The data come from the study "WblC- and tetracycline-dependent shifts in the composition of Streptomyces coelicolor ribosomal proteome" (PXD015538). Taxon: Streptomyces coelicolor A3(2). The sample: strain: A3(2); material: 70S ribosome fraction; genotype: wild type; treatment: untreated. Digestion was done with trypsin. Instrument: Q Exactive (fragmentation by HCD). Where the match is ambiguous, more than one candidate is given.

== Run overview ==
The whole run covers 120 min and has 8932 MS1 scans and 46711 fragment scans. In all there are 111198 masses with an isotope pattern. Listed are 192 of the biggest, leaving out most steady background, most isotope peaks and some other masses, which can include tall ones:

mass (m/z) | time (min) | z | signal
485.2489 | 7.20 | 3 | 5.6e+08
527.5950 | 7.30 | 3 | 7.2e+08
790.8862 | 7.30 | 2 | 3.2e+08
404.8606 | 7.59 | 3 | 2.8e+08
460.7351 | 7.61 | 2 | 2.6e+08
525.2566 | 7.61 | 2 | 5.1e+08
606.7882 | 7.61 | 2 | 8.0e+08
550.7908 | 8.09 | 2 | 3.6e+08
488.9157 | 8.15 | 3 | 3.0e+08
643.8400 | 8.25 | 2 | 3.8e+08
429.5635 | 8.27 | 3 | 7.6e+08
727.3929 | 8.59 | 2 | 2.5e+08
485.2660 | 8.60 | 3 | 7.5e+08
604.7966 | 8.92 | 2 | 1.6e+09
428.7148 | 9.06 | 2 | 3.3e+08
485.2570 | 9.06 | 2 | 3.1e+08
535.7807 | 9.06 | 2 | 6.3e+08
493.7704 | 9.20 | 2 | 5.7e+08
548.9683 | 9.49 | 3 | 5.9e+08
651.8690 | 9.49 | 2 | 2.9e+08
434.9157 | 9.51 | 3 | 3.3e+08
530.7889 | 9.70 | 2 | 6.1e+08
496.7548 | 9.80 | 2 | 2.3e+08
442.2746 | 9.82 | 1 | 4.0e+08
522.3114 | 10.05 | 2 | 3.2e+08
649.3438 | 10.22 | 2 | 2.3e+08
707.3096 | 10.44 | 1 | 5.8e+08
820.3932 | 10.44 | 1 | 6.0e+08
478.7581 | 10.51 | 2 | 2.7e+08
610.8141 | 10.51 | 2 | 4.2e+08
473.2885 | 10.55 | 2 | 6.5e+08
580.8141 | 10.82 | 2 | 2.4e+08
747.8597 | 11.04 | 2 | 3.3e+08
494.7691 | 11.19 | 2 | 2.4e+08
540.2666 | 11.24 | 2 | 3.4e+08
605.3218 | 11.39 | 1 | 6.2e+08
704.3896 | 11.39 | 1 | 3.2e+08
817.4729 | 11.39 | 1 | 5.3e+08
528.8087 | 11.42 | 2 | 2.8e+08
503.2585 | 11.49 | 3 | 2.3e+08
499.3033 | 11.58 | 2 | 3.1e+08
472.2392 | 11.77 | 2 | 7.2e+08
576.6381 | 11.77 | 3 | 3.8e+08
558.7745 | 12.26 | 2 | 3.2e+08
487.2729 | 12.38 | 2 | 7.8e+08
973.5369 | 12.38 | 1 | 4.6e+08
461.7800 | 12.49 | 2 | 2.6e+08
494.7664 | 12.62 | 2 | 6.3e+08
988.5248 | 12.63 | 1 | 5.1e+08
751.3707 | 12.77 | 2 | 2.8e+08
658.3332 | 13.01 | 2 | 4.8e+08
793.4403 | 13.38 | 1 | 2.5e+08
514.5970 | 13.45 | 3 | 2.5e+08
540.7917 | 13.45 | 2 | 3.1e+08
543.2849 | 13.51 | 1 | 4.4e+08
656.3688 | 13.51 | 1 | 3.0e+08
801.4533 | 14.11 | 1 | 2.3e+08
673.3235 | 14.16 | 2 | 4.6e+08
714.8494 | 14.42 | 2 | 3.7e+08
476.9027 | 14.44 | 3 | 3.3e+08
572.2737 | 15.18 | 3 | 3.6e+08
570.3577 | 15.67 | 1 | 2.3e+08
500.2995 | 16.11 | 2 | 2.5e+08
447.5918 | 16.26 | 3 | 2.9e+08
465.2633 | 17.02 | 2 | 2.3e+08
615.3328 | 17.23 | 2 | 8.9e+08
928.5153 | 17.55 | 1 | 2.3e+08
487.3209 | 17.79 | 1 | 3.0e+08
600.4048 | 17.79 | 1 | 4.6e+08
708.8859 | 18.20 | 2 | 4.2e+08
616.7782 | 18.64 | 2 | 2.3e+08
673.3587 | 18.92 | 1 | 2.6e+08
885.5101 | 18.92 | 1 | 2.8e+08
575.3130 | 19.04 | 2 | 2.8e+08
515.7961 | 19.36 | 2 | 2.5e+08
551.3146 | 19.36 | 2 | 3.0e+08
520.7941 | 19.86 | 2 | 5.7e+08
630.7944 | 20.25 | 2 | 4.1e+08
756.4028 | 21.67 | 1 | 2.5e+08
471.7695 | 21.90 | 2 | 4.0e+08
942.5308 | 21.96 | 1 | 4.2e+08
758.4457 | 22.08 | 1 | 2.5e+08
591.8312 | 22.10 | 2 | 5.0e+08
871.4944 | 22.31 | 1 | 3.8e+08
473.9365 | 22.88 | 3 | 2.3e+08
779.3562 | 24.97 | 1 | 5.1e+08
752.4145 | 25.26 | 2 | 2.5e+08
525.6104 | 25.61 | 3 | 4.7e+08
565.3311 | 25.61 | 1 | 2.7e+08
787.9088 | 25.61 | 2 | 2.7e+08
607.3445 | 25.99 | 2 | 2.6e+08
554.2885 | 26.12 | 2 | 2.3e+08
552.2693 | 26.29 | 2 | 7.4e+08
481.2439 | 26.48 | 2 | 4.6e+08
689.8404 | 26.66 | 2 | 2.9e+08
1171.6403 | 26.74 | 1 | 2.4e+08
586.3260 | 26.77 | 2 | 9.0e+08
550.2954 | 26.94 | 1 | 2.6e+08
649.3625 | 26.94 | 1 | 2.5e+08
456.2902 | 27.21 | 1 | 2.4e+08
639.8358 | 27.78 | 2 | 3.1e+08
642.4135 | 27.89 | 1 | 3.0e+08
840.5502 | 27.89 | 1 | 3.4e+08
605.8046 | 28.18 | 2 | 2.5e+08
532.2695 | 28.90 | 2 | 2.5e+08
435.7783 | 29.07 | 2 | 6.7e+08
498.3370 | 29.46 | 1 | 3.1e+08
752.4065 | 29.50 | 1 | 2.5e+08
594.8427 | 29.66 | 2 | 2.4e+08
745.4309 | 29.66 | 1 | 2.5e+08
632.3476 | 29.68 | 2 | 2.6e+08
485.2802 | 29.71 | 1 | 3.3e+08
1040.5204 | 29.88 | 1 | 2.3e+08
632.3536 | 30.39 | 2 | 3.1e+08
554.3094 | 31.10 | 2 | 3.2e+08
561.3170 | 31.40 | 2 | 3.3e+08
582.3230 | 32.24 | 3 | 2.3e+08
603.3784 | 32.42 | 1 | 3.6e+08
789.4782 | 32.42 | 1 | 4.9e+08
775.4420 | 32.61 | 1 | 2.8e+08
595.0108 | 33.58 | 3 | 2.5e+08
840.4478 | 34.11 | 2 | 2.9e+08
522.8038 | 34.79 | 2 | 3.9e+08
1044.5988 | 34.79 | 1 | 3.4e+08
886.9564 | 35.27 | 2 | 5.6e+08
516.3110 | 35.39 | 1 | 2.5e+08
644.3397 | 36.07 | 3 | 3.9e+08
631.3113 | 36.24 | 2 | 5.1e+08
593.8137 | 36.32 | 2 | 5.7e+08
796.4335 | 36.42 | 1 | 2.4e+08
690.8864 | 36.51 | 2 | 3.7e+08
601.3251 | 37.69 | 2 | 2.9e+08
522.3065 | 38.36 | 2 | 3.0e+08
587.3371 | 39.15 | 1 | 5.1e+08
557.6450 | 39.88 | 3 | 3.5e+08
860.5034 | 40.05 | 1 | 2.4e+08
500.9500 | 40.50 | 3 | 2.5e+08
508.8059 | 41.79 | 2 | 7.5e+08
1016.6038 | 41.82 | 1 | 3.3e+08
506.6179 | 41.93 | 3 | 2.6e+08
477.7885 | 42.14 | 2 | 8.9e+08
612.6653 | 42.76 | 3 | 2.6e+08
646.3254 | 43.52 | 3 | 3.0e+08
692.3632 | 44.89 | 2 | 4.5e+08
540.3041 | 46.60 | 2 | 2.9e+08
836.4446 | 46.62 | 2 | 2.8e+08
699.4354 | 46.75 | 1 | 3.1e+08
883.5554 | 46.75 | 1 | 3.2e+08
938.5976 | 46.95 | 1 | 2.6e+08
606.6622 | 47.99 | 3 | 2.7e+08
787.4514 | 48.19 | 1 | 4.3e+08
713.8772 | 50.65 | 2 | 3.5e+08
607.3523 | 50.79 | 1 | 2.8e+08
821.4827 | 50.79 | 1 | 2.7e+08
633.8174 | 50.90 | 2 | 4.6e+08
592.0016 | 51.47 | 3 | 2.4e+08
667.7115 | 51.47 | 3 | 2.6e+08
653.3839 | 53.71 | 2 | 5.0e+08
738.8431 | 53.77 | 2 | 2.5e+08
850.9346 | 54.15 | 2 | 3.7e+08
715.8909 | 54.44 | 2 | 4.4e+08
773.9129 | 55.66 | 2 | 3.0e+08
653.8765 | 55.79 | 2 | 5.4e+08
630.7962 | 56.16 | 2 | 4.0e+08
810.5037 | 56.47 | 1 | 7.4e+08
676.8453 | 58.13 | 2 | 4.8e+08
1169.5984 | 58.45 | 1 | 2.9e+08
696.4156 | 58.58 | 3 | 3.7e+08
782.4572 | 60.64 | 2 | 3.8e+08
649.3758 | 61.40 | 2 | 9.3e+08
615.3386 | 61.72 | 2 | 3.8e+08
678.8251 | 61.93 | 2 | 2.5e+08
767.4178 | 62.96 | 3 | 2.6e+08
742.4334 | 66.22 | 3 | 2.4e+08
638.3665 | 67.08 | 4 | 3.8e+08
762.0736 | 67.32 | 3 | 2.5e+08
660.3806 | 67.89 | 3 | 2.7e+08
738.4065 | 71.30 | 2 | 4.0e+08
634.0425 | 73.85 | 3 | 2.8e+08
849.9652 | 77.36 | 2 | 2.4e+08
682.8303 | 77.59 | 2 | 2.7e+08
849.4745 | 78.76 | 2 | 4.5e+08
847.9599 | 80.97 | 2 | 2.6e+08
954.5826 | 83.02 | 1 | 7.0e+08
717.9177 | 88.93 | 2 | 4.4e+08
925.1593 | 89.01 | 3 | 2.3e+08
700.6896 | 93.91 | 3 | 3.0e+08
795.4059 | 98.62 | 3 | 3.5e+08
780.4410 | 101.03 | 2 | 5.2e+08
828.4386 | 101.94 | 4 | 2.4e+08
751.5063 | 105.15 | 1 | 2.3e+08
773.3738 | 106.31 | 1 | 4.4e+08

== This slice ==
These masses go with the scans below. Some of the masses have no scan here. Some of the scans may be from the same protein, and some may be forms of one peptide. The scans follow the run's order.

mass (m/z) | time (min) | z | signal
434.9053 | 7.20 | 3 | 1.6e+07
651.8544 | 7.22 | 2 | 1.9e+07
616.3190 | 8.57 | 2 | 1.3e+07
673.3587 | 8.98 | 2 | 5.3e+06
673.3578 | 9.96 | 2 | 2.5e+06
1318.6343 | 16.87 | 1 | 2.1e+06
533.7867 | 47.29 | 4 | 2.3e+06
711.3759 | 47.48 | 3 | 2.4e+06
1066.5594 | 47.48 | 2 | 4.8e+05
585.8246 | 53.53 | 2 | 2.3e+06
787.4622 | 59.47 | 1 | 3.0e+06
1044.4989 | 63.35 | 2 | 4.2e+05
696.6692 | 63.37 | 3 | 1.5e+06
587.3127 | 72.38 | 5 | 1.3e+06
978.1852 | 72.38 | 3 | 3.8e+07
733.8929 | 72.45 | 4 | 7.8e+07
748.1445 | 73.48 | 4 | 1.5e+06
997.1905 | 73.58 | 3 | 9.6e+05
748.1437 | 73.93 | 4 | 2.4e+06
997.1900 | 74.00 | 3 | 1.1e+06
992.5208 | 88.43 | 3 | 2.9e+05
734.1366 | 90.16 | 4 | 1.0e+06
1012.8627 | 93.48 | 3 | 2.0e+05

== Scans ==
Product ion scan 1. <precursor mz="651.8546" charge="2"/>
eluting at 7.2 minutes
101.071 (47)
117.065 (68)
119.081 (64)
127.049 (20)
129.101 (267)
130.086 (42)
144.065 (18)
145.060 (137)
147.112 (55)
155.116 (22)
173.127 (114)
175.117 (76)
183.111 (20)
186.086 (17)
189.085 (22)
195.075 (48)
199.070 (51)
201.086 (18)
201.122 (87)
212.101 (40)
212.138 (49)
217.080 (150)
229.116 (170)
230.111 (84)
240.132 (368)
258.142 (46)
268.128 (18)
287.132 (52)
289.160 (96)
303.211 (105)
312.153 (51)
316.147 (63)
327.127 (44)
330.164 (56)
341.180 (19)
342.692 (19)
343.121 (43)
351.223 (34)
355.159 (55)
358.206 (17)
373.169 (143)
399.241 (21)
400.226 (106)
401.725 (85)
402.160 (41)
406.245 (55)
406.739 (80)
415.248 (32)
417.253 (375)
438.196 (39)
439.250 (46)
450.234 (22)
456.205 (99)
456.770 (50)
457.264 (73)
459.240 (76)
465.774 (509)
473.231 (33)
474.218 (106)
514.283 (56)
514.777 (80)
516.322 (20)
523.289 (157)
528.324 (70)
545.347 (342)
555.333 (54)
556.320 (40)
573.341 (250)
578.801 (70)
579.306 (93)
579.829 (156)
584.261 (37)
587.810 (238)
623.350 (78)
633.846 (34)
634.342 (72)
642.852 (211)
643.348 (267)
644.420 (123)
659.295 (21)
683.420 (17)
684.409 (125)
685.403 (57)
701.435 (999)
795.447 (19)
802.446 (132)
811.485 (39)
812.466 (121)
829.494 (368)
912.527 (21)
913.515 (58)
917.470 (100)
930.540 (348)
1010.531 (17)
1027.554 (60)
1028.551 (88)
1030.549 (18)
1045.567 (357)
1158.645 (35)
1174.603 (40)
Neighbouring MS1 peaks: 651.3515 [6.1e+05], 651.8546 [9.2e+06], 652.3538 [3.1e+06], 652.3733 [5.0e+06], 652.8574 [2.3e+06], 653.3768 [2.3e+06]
Fragment annotation: 147.112: y1 +K, 303.211: y2 +R, 417.253: y3 +N, 545.347: y4 +K, 644.420: y5 +V, 701.435: y6 +G, 351.223: y6^2+, 829.494: y7 +Q, 415.248: y7^2+, 930.540: y8 +T, 465.774: y8^2+, 1045.567: y9 +D, 523.289: y9^2+, 1158.645: y10 +L, 579.829: y10^2+, 623.350: y11^2+ +S, 145.060: b2 +GS, 258.142: b3 +L, 373.169: b4 +D, 474.218: b5 +T, 659.295: b7 +QG, 578.801: b11^2+, 129.101: y1-H2O, 130.086: y1-NH3, 399.241: y3-H2O, 400.226: y3-NH3, 528.324: y4-NH3, 684.409: y6-NH3, 812.466: y7-NH3, 406.739: y7-NH3^2+, 912.527: y8-H2O, 913.515: y8-NH3, 456.770: y8-H2O^2+, 457.264: y8-NH3^2+, 1027.554: y9-H2O, 1028.551: y9-NH3, 514.283: y9-H2O^2+, 514.777: y9-NH3^2+, 127.049: b2-H2O, 240.132: b3-H2O, 355.159: b4-H2O, 456.205: b5-H2O, 584.261: b6-H2O, 117.065: a2, 642.852: precursor-H2O^2+, 643.348: precursor-NH3^2+, 173.127: SL-CO internal, 183.111: SL-H2O internal, 186.086: QG internal, 189.085: DT-CO internal, 199.070: DT-H2O internal, 201.122: SL internal, 212.101: TQ-H2O internal, 217.080: DT internal, 229.116: LD internal, 230.111: TQ internal, 287.132: TQG internal, 312.153: LDT-H2O internal, 316.147: SLD internal, 330.164: LDT internal, 402.160: DTQG internal, 101.071: imm. Q, 579.306: b11^2+ 13C
Possible sequences:
#1 GSLDTQGVKNRK, probability 0.99
From: Small ribosomal subunit protein uS12 (rpsL, P0A4A3)

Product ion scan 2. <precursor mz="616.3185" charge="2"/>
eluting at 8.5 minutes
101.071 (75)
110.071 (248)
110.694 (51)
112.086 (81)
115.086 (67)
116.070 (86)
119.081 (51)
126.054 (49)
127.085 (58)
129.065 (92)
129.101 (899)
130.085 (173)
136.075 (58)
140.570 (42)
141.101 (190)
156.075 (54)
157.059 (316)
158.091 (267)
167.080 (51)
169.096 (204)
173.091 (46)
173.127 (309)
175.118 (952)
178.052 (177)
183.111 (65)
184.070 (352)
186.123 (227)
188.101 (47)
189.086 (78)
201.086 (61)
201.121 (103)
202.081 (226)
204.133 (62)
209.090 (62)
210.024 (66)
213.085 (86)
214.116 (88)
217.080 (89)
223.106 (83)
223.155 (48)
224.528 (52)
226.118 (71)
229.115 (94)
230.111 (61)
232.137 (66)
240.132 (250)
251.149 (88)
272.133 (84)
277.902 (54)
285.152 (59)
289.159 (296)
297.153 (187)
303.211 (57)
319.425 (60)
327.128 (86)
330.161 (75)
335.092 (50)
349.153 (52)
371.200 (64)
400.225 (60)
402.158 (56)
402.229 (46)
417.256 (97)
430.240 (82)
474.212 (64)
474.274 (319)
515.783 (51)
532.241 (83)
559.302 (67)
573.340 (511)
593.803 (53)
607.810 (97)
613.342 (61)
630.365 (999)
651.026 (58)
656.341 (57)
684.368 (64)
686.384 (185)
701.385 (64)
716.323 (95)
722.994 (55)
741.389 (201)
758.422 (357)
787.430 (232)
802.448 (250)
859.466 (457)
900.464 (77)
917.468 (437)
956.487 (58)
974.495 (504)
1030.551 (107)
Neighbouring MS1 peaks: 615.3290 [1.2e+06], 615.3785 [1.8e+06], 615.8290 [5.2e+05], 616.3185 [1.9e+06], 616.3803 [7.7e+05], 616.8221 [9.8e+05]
Against scan 1, this peptide measures about 71.07 Da lighter. Shared peaks include scan 1's b5. Shifted by that mass: that scan's y4 to 474.274 (y3 here), y5 to 573.340 (y4 here), y6 to 630.365 (y5 here), y7 to 758.422 (y6 here), y8 to 859.466 (y7 here).
Fragment annotation: 175.118: y1 +R, 289.159: y2 +N, 474.274: y3 +K(cam), 573.340: y4 +V, 630.365: y5 +G, 758.422: y6 +Q, 859.466: y7 +T, 430.240: y7^2+, 974.495: y8 +D, 474.212: b5, 158.091: y1-NH3, 272.133: y2-NH3, 613.342: y5-NH3, 741.389: y6-NH3, 371.200: y6-NH3^2+, 956.487: y8-H2O, 240.132: b3-H2O, 607.810: precursor-NH3^2+, 173.127: SL-CO internal, 183.111: SL-H2O internal, 189.086: DT-CO internal, 201.121: SL internal, 217.080: DT internal, 229.115: LD internal, 230.111: TQ internal, 285.152: QGV internal, 330.161: LDT internal, 402.158: DTQG internal, 101.071: imm. Q, 112.086: imm. R-NH3
Possible sequences:
#1 GSLDTQGVK(cam)NR, probability 0.60
#2 (cam)-GSLDTQGVKNR, probability 0.15
The peaks do not settle the modification site.
From: Small ribosomal subunit protein uS12 (rpsL, P0A4A3), if the peptide is right

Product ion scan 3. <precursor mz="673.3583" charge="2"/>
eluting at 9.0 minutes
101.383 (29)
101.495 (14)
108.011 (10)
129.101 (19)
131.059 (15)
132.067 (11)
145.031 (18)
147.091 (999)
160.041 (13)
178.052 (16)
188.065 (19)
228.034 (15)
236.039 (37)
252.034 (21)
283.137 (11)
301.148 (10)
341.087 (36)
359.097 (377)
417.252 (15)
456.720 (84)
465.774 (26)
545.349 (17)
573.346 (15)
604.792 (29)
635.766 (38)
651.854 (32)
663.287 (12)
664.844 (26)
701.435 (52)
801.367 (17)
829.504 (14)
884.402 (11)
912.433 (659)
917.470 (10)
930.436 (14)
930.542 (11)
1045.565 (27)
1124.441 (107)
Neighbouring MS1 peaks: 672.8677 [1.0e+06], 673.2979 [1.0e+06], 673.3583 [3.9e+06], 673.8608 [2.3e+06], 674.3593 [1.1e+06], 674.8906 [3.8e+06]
Relative to scan 1, this peptide measures about 43.01 Da heavier. The peaks in common include scan 1's y3, y4, y6, y8, y8^2+ and y9. Moved by the same mass: scan 1's b2 to 188.065, b3 to 301.148.
Fragment annotation: 417.252: y3 +NRK, 545.349: y4 +K, 701.435: y6 +GV, 930.542: y8 +TQ, 465.774: y8^2+, 1045.565: y9 +D, 188.065: b2 +(carb)-GS, 301.148: b3 +L, 801.367: b8, 129.101: y1-H2O, 283.137: b3-H2O, 912.433: b9-NH3, 456.720: b9-NH3^2+, 664.844: precursor-NH3^2+
Possible sequences:
#1 (carb)-GSLDTQGVKNRK, probability 0.80
From: Small ribosomal subunit protein uS12 (rpsL, P0A4A3), if the peptide is right

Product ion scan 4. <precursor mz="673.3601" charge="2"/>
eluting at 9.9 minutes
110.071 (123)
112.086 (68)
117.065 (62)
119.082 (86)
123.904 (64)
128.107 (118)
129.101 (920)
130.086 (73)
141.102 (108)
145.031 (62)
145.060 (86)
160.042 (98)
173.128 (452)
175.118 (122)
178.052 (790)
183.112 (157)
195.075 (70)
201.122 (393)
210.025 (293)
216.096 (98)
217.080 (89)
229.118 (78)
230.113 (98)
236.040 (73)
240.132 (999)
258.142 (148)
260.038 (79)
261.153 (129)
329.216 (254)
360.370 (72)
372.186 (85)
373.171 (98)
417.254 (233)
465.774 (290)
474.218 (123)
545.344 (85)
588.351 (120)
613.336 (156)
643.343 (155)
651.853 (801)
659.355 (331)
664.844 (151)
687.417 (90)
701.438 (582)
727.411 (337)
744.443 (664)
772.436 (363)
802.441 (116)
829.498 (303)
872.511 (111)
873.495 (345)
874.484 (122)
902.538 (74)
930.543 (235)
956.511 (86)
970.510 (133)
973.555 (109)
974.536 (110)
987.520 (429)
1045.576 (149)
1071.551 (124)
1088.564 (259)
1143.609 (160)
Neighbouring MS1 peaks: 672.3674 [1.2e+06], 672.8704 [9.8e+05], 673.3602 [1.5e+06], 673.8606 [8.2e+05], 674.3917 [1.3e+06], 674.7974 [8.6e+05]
Compared with scan 1, the neutral mass is about 43.01 Da heavier. Recurring here: that scan's b2, b3, b4, b5 and y3. Shifted by that mass: that scan's y4 to 588.351, y5 to 687.417, y6 to 744.443, y7 to 872.511, y8 to 973.555.
Fragment annotation: 417.254: y3 +NRK, 588.351: y4 +K(carb), 687.417: y5 +V, 744.443: y6 +G, 872.511: y7 +Q, 973.555: y8 +T, 1088.564: y9 +D, 145.060: b2 +GS, 258.142: b3 +L, 373.171: b4 +D, 474.218: b5 +T, 129.101: y1-H2O, 130.086: y1-NH3, 727.411: y6-NH3, 956.511: y8-NH3, 1071.551: y9-NH3, 240.132: b3-H2O, 117.065: a2, 664.844: precursor-NH3^2+, 112.086: imm. R-NH3
Possible sequences:
#1 GSLDTQGVK(carb)NRK, probability 0.90
From: Small ribosomal subunit protein uS12 (rpsL, P0A4A3)

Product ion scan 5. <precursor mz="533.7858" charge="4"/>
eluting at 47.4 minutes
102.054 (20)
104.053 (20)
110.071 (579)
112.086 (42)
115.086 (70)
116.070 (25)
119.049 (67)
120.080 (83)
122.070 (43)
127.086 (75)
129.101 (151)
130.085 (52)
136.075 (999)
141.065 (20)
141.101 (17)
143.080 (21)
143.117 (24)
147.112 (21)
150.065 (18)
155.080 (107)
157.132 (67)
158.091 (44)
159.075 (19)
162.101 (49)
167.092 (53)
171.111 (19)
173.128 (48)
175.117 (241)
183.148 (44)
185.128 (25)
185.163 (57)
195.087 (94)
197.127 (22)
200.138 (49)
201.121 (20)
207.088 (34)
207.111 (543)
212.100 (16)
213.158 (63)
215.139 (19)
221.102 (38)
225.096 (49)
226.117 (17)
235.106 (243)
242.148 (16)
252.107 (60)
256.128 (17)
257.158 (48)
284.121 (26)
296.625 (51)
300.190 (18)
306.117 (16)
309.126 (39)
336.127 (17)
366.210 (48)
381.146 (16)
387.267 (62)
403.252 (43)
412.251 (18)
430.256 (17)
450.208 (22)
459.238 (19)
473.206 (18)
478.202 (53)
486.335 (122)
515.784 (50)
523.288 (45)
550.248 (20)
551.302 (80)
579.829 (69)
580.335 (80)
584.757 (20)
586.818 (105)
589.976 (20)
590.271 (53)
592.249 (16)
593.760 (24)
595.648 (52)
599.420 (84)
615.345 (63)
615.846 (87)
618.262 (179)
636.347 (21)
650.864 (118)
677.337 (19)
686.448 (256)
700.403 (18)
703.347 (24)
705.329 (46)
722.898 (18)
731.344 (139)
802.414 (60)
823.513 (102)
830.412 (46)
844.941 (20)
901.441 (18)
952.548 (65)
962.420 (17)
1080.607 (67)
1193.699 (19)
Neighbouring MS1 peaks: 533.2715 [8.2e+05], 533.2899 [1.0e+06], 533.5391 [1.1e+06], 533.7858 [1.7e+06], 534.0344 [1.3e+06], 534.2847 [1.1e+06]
Fragment annotation: 175.117: y1 +R, 387.267: y3 +LV, 486.335: y4 +V, 599.420: y5 +I, 686.448: y6 +S, 823.513: y7 +H, 952.548: y8 +E, 1080.607: y9 +Q, 1193.699: y10 +L, 722.898: y12^2+ +HN, 595.648: y16^3+, 235.106: b2 +AY, 158.091: y1-NH3, 257.158: y2-NH3, 403.252: y7-H2O^2+, 207.111: a2, 127.086: PG-CO internal, 155.080: PG internal, 167.092: GH-CO internal, 173.128: SI-CO internal, 185.163: IV-CO internal, 195.087: GH internal, 201.121: SI internal, 207.088: HS-H2O internal, 213.158: IV internal, 225.096: HS internal, 242.148: LQ internal, 252.107: HN internal, 284.121: PGE internal, 300.190: SIV internal, 309.126: GHN internal, 381.146: GEGH internal, 478.202: PGEGH internal, 102.054: imm. E, 110.071: imm. H, 112.086: imm. R-NH3, 136.075: imm. Y
Possible sequences:
#1 AYIPGEGHNLQEHSIVLVR, probability 0.99
From: Small ribosomal subunit protein uS12 (rpsL, P0A4A3)

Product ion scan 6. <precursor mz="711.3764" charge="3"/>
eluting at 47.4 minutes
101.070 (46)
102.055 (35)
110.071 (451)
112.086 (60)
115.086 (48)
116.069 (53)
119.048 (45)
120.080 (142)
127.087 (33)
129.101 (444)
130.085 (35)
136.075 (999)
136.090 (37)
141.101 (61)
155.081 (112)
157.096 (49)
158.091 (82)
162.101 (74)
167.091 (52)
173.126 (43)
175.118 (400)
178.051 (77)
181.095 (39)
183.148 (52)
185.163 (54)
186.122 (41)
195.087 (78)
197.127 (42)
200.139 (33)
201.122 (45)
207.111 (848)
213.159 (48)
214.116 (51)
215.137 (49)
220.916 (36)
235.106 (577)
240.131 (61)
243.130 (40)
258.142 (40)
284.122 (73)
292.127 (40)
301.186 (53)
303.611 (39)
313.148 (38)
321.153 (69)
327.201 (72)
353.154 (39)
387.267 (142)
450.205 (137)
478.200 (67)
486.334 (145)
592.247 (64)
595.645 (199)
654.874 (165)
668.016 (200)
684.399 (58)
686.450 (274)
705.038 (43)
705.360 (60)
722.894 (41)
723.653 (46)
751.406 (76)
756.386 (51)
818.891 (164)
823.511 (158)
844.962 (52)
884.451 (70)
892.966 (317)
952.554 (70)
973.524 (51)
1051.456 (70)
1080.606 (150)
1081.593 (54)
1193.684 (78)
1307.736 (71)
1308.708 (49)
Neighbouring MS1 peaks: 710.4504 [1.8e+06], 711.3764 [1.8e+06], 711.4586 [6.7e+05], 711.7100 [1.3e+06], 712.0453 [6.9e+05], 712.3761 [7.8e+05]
The same neutral mass as scan 5, in a different charge state and at about the same time. The peaks in common include scan 5's y4, y6, y7, y8, y9, y10, y12^2+ and y16^3+.
Fragment annotation: 175.118: y1 +R, 387.267: y3 +LV, 486.334: y4 +V, 686.450: y6 +SI, 823.511: y7 +H, 952.554: y8 +E, 1080.606: y9 +Q, 1193.684: y10 +L, 1307.736: y11 +N, 722.894: y12^2+ +H, 751.406: y13^2+ +G, 892.966: y16^2+ +PGE, 595.645: y16^3+, 235.106: b2 +AY, 158.091: y1-NH3, 884.451: y16-NH3^2+, 207.111: a2, 705.360: precursor-H2O^3+, 127.087: PG-CO internal, 155.081: PG internal, 167.091: GH-CO internal, 173.126: SI-CO internal, 185.163: IV-CO internal, 195.087: GH internal, 201.122: SI internal, 213.159: IV internal, 284.122: PGE internal, 478.200: PGEGH internal, 101.070: imm. Q, 102.055: imm. E, 110.071: imm. H, 112.086: imm. R-NH3, 136.075: imm. Y
Possible sequences:
#1 AYIPGEGHNLQEHSIVLVR, probability 0.99
From: Small ribosomal subunit protein uS12 (rpsL, P0A4A3)

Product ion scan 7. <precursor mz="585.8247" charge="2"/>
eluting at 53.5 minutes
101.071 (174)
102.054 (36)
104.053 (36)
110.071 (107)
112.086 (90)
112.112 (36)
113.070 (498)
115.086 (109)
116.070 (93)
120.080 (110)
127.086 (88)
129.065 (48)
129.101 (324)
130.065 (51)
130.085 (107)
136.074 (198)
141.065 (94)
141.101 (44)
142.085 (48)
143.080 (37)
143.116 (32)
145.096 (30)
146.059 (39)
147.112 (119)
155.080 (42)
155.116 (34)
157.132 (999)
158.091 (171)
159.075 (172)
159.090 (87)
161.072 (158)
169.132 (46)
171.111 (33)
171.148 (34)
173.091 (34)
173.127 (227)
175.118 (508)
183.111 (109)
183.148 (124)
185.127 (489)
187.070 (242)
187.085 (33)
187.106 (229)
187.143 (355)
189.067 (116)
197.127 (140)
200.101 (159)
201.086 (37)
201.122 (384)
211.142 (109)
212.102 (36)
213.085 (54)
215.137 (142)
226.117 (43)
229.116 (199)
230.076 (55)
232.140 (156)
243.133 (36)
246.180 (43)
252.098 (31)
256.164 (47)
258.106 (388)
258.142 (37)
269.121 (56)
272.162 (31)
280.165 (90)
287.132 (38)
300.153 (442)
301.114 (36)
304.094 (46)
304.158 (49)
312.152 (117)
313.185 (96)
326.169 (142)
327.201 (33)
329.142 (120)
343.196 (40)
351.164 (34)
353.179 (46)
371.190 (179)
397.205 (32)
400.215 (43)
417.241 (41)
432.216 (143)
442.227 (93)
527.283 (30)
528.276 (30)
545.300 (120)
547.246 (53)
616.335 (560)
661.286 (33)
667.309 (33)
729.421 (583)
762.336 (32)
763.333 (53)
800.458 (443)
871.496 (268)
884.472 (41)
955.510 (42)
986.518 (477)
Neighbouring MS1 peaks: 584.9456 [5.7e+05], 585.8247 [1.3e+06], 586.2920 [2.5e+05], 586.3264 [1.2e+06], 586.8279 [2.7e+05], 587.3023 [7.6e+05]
Fragment annotation: 175.118: y1 +R, 304.158: y2 +E, 417.241: y3 +I, 545.300: y4 +Q, 616.335: y5 +A, 729.421: y6 +L, 800.458: y7 +A, 871.496: y8 +A, 986.518: y9 +D, 185.127: b2 +AL, 300.153: b3 +D, 371.190: b4 +A, 442.227: b5 +A, 158.091: y1-NH3, 287.132: y2-NH3, 400.215: y3-NH3, 528.276: y4-NH3, 353.179: b4-H2O, 157.132: a2, 343.196: a4, 115.086: AA-CO internal, 143.080: AA internal, 159.075: DA-CO internal, 187.070: DA internal, 200.101: AQ internal, 201.122: LD-CO internal, 215.137: IE-CO internal, 229.116: LD internal, 243.133: IE internal, 256.164: AAL internal, 258.106: DAA internal, 313.185: LAQ internal, 327.201: AALA internal, 101.071: imm. Q, 102.054: imm. E, 112.086: imm. R-NH3
Possible sequences:
#1 ALDAALAQIER, probability 0.99
From: Protein RecA (recA, O50487)

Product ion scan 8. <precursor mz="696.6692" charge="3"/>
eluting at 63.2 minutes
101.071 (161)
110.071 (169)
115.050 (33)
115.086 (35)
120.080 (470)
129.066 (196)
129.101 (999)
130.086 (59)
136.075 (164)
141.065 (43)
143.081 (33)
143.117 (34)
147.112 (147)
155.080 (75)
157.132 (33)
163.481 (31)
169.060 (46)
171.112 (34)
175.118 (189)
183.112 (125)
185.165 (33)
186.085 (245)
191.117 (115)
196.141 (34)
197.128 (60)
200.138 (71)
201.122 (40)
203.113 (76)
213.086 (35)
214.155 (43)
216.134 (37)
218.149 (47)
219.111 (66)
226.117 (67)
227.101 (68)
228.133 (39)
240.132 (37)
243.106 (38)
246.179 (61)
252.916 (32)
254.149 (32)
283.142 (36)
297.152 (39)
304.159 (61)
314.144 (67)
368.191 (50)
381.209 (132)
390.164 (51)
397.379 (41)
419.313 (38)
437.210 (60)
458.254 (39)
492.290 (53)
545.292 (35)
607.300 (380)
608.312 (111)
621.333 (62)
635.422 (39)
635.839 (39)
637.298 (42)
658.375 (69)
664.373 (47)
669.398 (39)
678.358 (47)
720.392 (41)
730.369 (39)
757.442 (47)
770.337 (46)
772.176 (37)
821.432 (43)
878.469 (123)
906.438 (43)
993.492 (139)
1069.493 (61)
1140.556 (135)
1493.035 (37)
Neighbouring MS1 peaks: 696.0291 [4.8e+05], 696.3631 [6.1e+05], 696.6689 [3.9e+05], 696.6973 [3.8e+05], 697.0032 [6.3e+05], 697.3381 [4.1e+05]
Fragment annotation: 147.112: y1 +K, 218.149: y2 +A, 381.209: y3 +Y, 607.300: y5 +PE, 304.159: y5^2+, 129.066: b2 +AG, 186.085: b3 +G, 314.144: b4 +Q, 129.101: y1-H2O, 130.086: y1-NH3, 200.138: y2-H2O, 201.122: y2-NH3, 101.071: a2, 243.106: GGQ internal, 390.164: PEY internal, 437.210: HALD internal, 110.071: imm. H, 120.080: imm. F, 136.075: imm. Y
Possible sequences:
#1 AGGQVAFVDAEHALDPEYAK, probability 0.90
From: Protein RecA (recA, O50487)
Likely interfering peptide: LAKETSTSKFDGTVEVAFR, charge 3, m/z 696.03; its peaks: 175.118: y1, 492.290: y4, 621.333: y5, 878.469: y8, 993.492: y9, 1140.556: y10

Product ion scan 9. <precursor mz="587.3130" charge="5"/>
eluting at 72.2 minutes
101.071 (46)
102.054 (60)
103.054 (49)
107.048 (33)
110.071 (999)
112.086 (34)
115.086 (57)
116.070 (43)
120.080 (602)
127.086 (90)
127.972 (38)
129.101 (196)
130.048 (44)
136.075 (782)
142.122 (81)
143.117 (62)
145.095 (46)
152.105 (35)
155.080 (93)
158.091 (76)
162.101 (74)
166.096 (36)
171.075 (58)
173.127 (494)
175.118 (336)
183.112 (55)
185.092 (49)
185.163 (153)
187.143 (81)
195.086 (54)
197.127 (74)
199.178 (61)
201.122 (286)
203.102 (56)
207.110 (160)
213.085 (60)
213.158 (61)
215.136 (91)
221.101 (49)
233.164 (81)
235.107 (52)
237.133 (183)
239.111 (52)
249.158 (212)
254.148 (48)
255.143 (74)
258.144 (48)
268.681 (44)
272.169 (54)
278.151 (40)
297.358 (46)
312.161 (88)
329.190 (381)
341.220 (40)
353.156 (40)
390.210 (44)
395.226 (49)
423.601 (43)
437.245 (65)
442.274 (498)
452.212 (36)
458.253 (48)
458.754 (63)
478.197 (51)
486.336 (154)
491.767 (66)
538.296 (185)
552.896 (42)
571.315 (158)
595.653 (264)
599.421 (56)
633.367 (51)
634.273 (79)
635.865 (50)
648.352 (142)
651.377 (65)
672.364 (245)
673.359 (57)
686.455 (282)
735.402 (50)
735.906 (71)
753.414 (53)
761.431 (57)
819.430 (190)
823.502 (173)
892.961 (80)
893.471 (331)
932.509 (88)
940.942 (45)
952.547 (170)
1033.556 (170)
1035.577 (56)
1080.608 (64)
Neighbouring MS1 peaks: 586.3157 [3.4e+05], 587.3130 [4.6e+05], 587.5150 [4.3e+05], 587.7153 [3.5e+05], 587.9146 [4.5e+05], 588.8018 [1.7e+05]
Relative to scan 5, this peptide measures about 800.41 Da heavier. The peaks in common include scan 5's y1, y4, y5, y6, y7, y8, y9 and y16^3+.
Fragment annotation: 175.118: y1 +R, 486.336: y4 +VLV, 599.421: y5 +I, 686.455: y6 +S, 823.502: y7 +H, 952.547: y8 +E, 1080.608: y9 +Q, 892.961: y16^2+, 595.653: y16^3+, 215.136: b2 +LT, 158.091: y1-NH3, 197.127: b2-H2O, 187.143: a2, 258.144: SGI internal, 437.245: HSIV internal, 478.197: PGEGH internal, 101.071: imm. Q, 102.054: imm. E, 110.071: imm. H, 112.086: imm. R-NH3, 136.075: imm. Y
Possible sequences:
#1 LTSGIEVTAYIPGEGHNLQEHSIVLVR, probability 0.90
From: Small ribosomal subunit protein uS12 (rpsL, P0A4A3)

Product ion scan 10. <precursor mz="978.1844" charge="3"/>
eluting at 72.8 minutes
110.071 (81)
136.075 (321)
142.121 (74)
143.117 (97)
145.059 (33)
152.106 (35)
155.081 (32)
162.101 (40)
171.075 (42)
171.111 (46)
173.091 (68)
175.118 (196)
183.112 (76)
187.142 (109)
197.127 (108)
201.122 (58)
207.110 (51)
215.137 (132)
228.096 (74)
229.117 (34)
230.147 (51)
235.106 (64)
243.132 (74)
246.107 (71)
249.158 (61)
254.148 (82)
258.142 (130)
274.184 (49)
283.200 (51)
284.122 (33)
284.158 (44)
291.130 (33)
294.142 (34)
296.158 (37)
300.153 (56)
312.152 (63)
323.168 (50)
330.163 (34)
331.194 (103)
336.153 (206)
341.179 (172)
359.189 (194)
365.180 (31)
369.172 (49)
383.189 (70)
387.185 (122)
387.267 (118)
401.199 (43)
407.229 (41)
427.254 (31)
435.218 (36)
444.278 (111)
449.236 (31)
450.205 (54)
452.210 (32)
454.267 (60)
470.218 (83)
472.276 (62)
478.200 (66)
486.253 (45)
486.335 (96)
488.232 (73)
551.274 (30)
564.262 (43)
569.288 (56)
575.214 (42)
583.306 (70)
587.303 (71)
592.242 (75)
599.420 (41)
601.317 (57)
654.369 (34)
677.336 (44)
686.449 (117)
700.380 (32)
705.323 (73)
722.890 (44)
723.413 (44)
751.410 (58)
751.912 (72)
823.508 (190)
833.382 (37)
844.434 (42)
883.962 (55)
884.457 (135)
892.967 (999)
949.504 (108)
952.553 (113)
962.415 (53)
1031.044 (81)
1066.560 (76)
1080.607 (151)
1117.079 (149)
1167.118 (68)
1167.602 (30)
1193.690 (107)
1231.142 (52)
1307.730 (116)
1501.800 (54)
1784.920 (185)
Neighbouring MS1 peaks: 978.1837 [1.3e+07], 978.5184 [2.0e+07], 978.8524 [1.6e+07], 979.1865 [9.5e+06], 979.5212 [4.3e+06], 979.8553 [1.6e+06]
Same neutral mass as scan 9, at another charge. The peaks in common include scan 9's y1, y4, y5, y6, y7, y8, y9 and y16^2+.
Fragment annotation: 175.118: y1 +R, 274.184: y2 +V, 387.267: y3 +L, 486.335: y4 +V, 599.420: y5 +I, 686.449: y6 +S, 823.508: y7 +H, 952.553: y8 +E, 1080.607: y9 +Q, 1193.690: y10 +L, 1307.730: y11 +N, 654.369: y11^2+, 722.890: y12^2+ +H, 1501.800: y13 +G, 751.410: y13^2+, 844.434: y15^2+ +GE, 1784.920: y16 +P, 892.967: y16^2+, 949.504: y17^2+ +I, 1031.044: y18^2+ +Y, 1066.560: y19^2+ +A, 1117.079: y20^2+ +T, 1231.142: y22^2+ +EV, 215.137: b2 +LT, 359.189: b4 +SG, 472.276: b5 +I, 601.317: b6 +E, 700.380: b7 +V, 883.962: y16-H2O^2+, 884.457: y16-NH3^2+, 197.127: b2-H2O, 284.158: b3-H2O, 341.179: b4-H2O, 454.267: b5-H2O, 583.306: b6-H2O, 187.142: a2, 331.194: a4, 444.278: a5, 143.117: GI-CO internal, 145.059: SG internal, 155.081: PG internal, 171.111: GI internal, 173.091: TA internal, 183.112: VT-H2O internal, 201.122: VT internal, 207.110: AY-CO internal, 228.096: TSG-H2O internal, 229.117: EV internal, 235.106: AY internal, 243.132: IE internal, 246.107: TSG internal, 258.142: SGI internal, 284.122: PGE internal, 300.153: GIE internal, 312.152: EVT-H2O internal, 330.163: EVT internal, 336.153: TAY internal, 387.185: SGIE internal, 401.199: EVTA internal, 435.218: VTAY internal, 449.236: TAYI internal, 478.200: PGEGH internal, 592.242: PGEGHN internal, 110.071: imm. H, 136.075: imm. Y, 751.912: y13^2+ 13C
Possible sequences:
#1 LTSGIEVTAYIPGEGHNLQEHSIVLVR, probability 0.99
From: Small ribosomal subunit protein uS12 (rpsL, P0A4A3)

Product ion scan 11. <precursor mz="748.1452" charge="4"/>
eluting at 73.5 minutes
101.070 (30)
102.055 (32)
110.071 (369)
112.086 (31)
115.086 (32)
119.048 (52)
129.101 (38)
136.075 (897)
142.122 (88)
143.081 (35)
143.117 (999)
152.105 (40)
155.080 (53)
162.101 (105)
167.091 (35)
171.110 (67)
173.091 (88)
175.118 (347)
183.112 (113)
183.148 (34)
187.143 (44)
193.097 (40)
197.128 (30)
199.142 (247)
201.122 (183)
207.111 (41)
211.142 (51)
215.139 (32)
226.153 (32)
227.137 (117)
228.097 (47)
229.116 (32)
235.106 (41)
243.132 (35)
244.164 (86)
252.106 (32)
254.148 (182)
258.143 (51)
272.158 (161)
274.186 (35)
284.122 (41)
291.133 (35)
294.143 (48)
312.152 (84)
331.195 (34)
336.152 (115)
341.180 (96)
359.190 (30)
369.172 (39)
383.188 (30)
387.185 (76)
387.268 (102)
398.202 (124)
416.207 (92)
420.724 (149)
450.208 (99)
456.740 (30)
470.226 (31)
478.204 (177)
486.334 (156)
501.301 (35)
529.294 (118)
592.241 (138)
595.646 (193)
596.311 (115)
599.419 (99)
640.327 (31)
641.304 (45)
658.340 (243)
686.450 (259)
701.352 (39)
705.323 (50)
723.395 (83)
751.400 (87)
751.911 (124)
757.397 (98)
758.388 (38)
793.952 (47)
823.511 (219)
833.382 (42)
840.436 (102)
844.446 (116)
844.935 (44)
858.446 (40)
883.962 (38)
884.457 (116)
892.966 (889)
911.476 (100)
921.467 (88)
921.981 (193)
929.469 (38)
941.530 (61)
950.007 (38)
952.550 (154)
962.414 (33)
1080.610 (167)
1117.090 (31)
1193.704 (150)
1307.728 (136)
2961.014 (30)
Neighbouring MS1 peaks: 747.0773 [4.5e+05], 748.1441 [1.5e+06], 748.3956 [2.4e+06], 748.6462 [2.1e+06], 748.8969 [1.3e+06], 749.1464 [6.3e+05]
Against scan 10, this peptide measures about 57.02 Da heavier. The peaks in common include scan 10's y8, y9, y10, y11, y13^2+, y15^2+, y16^2+ and y20^2+. Moved by the same mass: that scan's b2 to 272.158, b4 to 416.207, b5 to 529.294, b6 to 658.340, b7 to 757.397.
Fragment annotation: 175.118: y1 +R, 274.186: y2 +V, 387.268: y3 +L, 486.334: y4 +V, 599.419: y5 +I, 686.450: y6 +S, 823.511: y7 +H, 952.550: y8 +E, 1080.610: y9 +Q, 1193.704: y10 +L, 1307.728: y11 +N, 751.400: y13^2+ +GH, 844.446: y15^2+ +GE, 892.966: y16^2+ +P, 595.646: y16^3+, 1117.090: y20^2+, 171.110: b1 +(cam)-L, 272.158: b2 +T, 359.190: b3 +S, 416.207: b4 +G, 529.294: b5 +I, 658.340: b6 +E, 757.397: b7 +V, 858.446: b8 +T, 929.469: b9 +A, 883.962: y16-H2O^2+, 884.457: y16-NH3^2+, 254.148: b2-H2O, 341.180: b3-H2O, 398.202: b4-H2O, 640.327: b6-H2O, 840.436: b8-H2O, 911.476: b9-H2O, 143.117: a1, 244.164: a2, 331.195: a3, 501.301: a5, 155.080: PG internal, 173.091: TA internal, 183.112: VT-H2O internal, 183.148: IP-CO internal, 201.122: VT internal, 207.111: AY-CO internal, 211.142: IP internal, 215.139: IE-CO internal, 229.116: EV internal, 235.106: AY internal, 243.132: IE internal, 252.106: HN internal, 258.143: SGI internal, 284.122: PGE internal, 336.152: TAY internal, 387.185: SGIE internal, 478.204: PGEGH internal, 592.241: PGEGHN internal, 101.070: imm. Q, 102.055: imm. E, 110.071: imm. H, 112.086: imm. R-NH3, 136.075: imm. Y
Possible sequences:
#1 (cam)-LTSGIEVTAYIPGEGHNLQEHSIVLVR, probability 0.90
From: Small ribosomal subunit protein uS12 (rpsL, P0A4A3)

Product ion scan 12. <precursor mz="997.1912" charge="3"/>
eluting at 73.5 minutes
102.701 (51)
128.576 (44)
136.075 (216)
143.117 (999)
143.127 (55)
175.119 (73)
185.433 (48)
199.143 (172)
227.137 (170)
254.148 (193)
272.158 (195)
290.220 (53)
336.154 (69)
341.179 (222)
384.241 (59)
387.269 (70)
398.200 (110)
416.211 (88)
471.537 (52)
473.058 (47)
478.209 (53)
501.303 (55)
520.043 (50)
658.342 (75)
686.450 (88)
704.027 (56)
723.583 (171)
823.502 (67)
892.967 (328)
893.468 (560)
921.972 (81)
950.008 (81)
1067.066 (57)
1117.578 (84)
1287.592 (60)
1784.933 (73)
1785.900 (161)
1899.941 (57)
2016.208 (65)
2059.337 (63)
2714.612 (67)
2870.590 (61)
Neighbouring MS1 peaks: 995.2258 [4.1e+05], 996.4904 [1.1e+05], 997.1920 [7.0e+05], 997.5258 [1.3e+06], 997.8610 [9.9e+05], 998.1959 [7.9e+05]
Fragment annotation: 175.119: y1 +R, 387.269: y3 +LV, 686.450: y6 +SIV, 823.502: y7 +H, 1784.933: y16, 892.967: y16^2+, 272.158: b2 +(cam)-LT, 416.211: b4 +SG, 658.342: b6 +IE, 254.148: b2-H2O, 341.179: b3-H2O, 398.200: b4-H2O, 143.117: a1, 336.154: TAY internal, 136.075: imm. Y, 893.468: y16^2+ 13C
Possible sequences:
#1 (cam)-LTSGIEVTAYIPGEGHNLQEHSIVLVR, probability 0.40
From: Small ribosomal subunit protein uS12 (rpsL, P0A4A3), if the peptide is right

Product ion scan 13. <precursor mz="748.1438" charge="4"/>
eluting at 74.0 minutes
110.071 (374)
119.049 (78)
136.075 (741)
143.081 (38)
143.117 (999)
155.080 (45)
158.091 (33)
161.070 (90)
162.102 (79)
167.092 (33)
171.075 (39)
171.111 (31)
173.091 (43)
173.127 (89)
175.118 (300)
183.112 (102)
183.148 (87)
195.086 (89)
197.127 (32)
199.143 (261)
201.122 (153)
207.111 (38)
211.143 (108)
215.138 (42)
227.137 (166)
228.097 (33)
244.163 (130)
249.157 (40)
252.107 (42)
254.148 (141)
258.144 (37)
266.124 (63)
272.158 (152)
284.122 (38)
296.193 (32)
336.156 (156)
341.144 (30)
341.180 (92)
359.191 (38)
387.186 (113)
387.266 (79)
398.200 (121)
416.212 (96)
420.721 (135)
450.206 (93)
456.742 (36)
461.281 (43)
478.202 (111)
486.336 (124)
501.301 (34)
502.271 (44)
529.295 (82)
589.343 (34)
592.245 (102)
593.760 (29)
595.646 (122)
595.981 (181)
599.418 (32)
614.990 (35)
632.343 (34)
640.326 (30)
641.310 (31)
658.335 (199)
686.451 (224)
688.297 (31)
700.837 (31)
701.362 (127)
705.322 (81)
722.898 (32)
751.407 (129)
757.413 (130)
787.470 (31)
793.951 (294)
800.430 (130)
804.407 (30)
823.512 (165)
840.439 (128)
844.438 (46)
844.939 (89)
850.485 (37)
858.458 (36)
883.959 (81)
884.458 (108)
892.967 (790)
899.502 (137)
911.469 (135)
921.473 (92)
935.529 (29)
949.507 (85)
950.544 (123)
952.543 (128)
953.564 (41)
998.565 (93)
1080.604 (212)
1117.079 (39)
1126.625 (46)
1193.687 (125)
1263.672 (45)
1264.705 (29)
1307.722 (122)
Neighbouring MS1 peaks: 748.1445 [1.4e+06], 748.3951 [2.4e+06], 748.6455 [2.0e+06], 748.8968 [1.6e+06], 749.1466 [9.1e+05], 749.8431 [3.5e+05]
Same precursor as scan 11. Recurring here: scan 11's y9, y10, y11, y13^2+, y15^2+, y16^2+, y16^3+ and y20^2+.
Fragment annotation: 175.118: y1 +R, 387.266: y3 +LV, 486.336: y4 +V, 599.418: y5 +I, 686.451: y6 +S, 823.512: y7 +H, 952.543: y8 +E, 1080.604: y9 +Q, 1193.687: y10 +L, 1307.722: y11 +N, 722.898: y12^2+ +H, 751.407: y13^2+ +G, 844.438: y15^2+ +GE, 892.967: y16^2+ +P, 595.646: y16^3+, 949.507: y17^2+ +I, 1117.079: y20^2+ +TAY, 171.111: b1 +(cam)-L, 272.158: b2 +T, 359.191: b3 +S, 416.212: b4 +G, 529.295: b5 +I, 658.335: b6 +E, 858.458: b8 +VT, 158.091: y1-NH3, 935.529: y8-NH3, 883.959: y16-H2O^2+, 884.458: y16-NH3^2+, 254.148: b2-H2O, 341.180: b3-H2O, 398.200: b4-H2O, 640.326: b6-H2O, 840.439: b8-H2O, 911.469: b9-H2O, 143.117: a1, 244.163: a2, 501.301: a5, 155.080: PG internal, 167.092: GH-CO internal, 173.091: TA internal, 173.127: VT-CO internal, 183.112: VT-H2O internal, 183.148: IP-CO internal, 195.086: GH internal, 201.122: VT internal, 211.143: IP internal, 252.107: HN internal, 258.144: SGI internal, 284.122: PGE internal, 341.144: PGEG internal, 387.186: SGIE internal, 478.202: PGEGH internal, 592.245: PGEGHN internal, 110.071: imm. H, 136.075: imm. Y, 595.981: y16^3+ 13C, 844.939: y15^2+ 13C
Possible sequences:
#1 (cam)-LTSGIEVTAYIPGEGHNLQEHSIVLVR, probability 0.90
From: Small ribosomal subunit protein uS12 (rpsL, P0A4A3)

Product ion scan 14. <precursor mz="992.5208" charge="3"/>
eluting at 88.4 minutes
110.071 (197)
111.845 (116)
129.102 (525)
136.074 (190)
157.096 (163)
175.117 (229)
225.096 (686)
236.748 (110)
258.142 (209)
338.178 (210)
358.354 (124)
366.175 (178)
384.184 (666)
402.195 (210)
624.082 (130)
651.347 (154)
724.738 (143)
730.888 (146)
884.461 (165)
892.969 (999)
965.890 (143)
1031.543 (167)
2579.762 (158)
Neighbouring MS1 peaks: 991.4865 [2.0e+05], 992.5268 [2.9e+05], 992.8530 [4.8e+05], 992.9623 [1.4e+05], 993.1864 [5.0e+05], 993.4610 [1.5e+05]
Fragment annotation: 175.117: y1 +R, 892.969: y16^2+, 157.096: b1 +(carb)-L, 258.142: b2 +T, 402.195: b4 +SG, 384.184: b4-H2O, 129.102: a1, 225.096: HS internal, 338.178: HSI internal, 110.071: imm. H, 136.074: imm. Y
Possible sequences:
#1 (carb)-LTSGIEVTAYIPGEGHNLQEHSIVLVR, probability 0.40
From: Small ribosomal subunit protein uS12 (rpsL, P0A4A3), if the peptide is right

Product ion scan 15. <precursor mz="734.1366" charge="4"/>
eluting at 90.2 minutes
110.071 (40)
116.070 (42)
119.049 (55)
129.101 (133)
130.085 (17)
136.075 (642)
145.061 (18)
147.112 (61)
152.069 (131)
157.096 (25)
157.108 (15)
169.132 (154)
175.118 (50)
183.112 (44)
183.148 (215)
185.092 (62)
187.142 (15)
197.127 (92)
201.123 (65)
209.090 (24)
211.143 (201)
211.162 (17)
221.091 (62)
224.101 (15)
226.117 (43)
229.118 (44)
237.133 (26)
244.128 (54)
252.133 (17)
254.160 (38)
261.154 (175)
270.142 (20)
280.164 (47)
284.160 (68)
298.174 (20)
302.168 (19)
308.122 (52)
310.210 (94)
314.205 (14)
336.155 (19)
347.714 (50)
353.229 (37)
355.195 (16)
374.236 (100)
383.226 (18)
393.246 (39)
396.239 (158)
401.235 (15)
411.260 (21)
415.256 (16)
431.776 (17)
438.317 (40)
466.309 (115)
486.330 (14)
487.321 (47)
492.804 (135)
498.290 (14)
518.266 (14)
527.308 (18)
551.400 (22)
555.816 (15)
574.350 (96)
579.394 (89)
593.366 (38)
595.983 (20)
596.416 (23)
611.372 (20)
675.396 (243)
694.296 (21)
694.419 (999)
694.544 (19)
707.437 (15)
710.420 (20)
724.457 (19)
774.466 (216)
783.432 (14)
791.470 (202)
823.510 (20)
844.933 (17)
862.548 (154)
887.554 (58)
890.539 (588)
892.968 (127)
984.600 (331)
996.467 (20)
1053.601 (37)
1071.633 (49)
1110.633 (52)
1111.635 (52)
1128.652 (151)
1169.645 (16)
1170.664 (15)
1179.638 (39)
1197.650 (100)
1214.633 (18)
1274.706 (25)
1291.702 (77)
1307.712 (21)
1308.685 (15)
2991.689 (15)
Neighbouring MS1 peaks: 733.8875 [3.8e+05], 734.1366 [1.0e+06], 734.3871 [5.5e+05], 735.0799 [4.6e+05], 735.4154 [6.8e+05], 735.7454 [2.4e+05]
Fragment annotation: 175.118: y1 +R, 486.330: y4 +VLV, 823.510: y7 +HSI, 892.968: y16^2+, 302.168: b3 +LTS, 157.108: y1-H2O, 197.127: b2-H2O, 284.160: b3-H2O, 783.432: b8-H2O, 187.142: a2, 110.071: imm. H, 136.075: imm. Y
Possible sequences:
#1 LTSGIEVTAYIPGEGHNLQEHSIVLVR as its M+1 isotope, probability 0.30
#2 LTSGIEVTAYIPGEGHN(deam)LQEHSIVLVR, probability 0.10
#3 LTSGIEVTAYIPGEGHNLQ(deam)EHSIVLVR, probability 0.05
From: Small ribosomal subunit protein uS12 (rpsL, P0A4A3), if the peptide is right

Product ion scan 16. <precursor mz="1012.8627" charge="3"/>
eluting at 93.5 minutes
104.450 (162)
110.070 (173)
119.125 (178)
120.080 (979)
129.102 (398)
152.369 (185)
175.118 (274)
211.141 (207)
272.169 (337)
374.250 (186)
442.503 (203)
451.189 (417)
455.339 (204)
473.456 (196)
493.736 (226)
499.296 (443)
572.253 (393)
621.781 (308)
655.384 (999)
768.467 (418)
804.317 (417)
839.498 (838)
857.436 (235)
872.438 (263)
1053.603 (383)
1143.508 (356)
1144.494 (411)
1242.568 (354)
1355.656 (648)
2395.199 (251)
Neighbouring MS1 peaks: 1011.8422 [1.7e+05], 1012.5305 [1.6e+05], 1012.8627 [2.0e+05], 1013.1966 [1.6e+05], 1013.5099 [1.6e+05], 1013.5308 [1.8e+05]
Fragment annotation: 175.118: y1 +R, 272.169: y2 +P, 499.296: y5 +GGI, 655.384: y7 +GV, 768.467: y8 +L, 839.498: y9 +A, 1053.603: y11 +DV, 804.317: b7, 451.189: b8^2+ +P, 1143.508: b10 +IE, 572.253: b10^2+, 1242.568: b11 +V, 621.781: b11^2+, 1355.656: b12 +I, 211.141: PI internal
Possible sequences:
#1 MGDRTNEPIEVIPTGSTALDVALGVGGIPR as its M+1 isotope, probability 0.90
From: Protein RecA (recA, O50487)

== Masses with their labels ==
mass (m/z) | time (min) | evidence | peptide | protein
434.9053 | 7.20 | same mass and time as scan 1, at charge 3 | GSLDTQGVKNRK | rpsL
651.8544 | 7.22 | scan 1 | GSLDTQGVKNRK | rpsL
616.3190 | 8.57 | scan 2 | GSLDTQGVK(cam)NR (uncertain) | rpsL, if the peptide is right
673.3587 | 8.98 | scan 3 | (carb)-GSLDTQGVKNRK (uncertain) | rpsL, if the peptide is right
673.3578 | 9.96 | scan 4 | GSLDTQGVK(carb)NRK | rpsL
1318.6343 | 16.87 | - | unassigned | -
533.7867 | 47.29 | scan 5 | AYIPGEGHNLQEHSIVLVR | rpsL
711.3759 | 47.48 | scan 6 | AYIPGEGHNLQEHSIVLVR | rpsL
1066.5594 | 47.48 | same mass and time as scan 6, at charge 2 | AYIPGEGHNLQEHSIVLVR | rpsL
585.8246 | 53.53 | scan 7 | ALDAALAQIER | recA
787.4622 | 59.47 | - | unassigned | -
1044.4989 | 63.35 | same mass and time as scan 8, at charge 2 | AGGQVAFVDAEHALDPEYAK | recA
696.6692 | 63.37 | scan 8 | AGGQVAFVDAEHALDPEYAK | recA
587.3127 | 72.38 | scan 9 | LTSGIEVTAYIPGEGHNLQEHSIVLVR | rpsL
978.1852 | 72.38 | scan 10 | LTSGIEVTAYIPGEGHNLQEHSIVLVR | rpsL
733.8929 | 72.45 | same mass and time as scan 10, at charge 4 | LTSGIEVTAYIPGEGHNLQEHSIVLVR | rpsL
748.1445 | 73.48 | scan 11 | (cam)-LTSGIEVTAYIPGEGHNLQEHSIVLVR | rpsL
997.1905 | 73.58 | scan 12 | (cam)-LTSGIEVTAYIPGEGHNLQEHSIVLVR (only a guess) | rpsL, if the peptide is right
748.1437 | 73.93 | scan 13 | (cam)-LTSGIEVTAYIPGEGHNLQEHSIVLVR | rpsL
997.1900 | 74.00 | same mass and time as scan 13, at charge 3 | (cam)-LTSGIEVTAYIPGEGHNLQEHSIVLVR | rpsL
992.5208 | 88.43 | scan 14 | (carb)-LTSGIEVTAYIPGEGHNLQEHSIVLVR (only a guess) | rpsL, if the peptide is right
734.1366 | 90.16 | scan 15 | LTSGIEVTAYIPGEGHNLQEHSIVLVR as its M+1 isotope (only a guess) | rpsL, if the peptide is right
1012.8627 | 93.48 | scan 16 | MGDRTNEPIEVIPTGSTALDVALGVGGIPR as its M+1 isotope | recA

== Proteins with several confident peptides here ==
- Scans 1, 4, 5, 6, 9, 10, 11 and 13: 3 peptides of Small ribosomal subunit protein uS12 (rpsL, P0A4A3). These scans cover residues 57-83 and 100-111 of its 123 residues. Scans 2, 3, 12, 14 and 15 may belong here too.
- Scans 7, 8 and 16: 3 peptides of Protein RecA (recA, O50487). These scans cover residues 9-19, 29-58 and 86-105 of its 374 residues.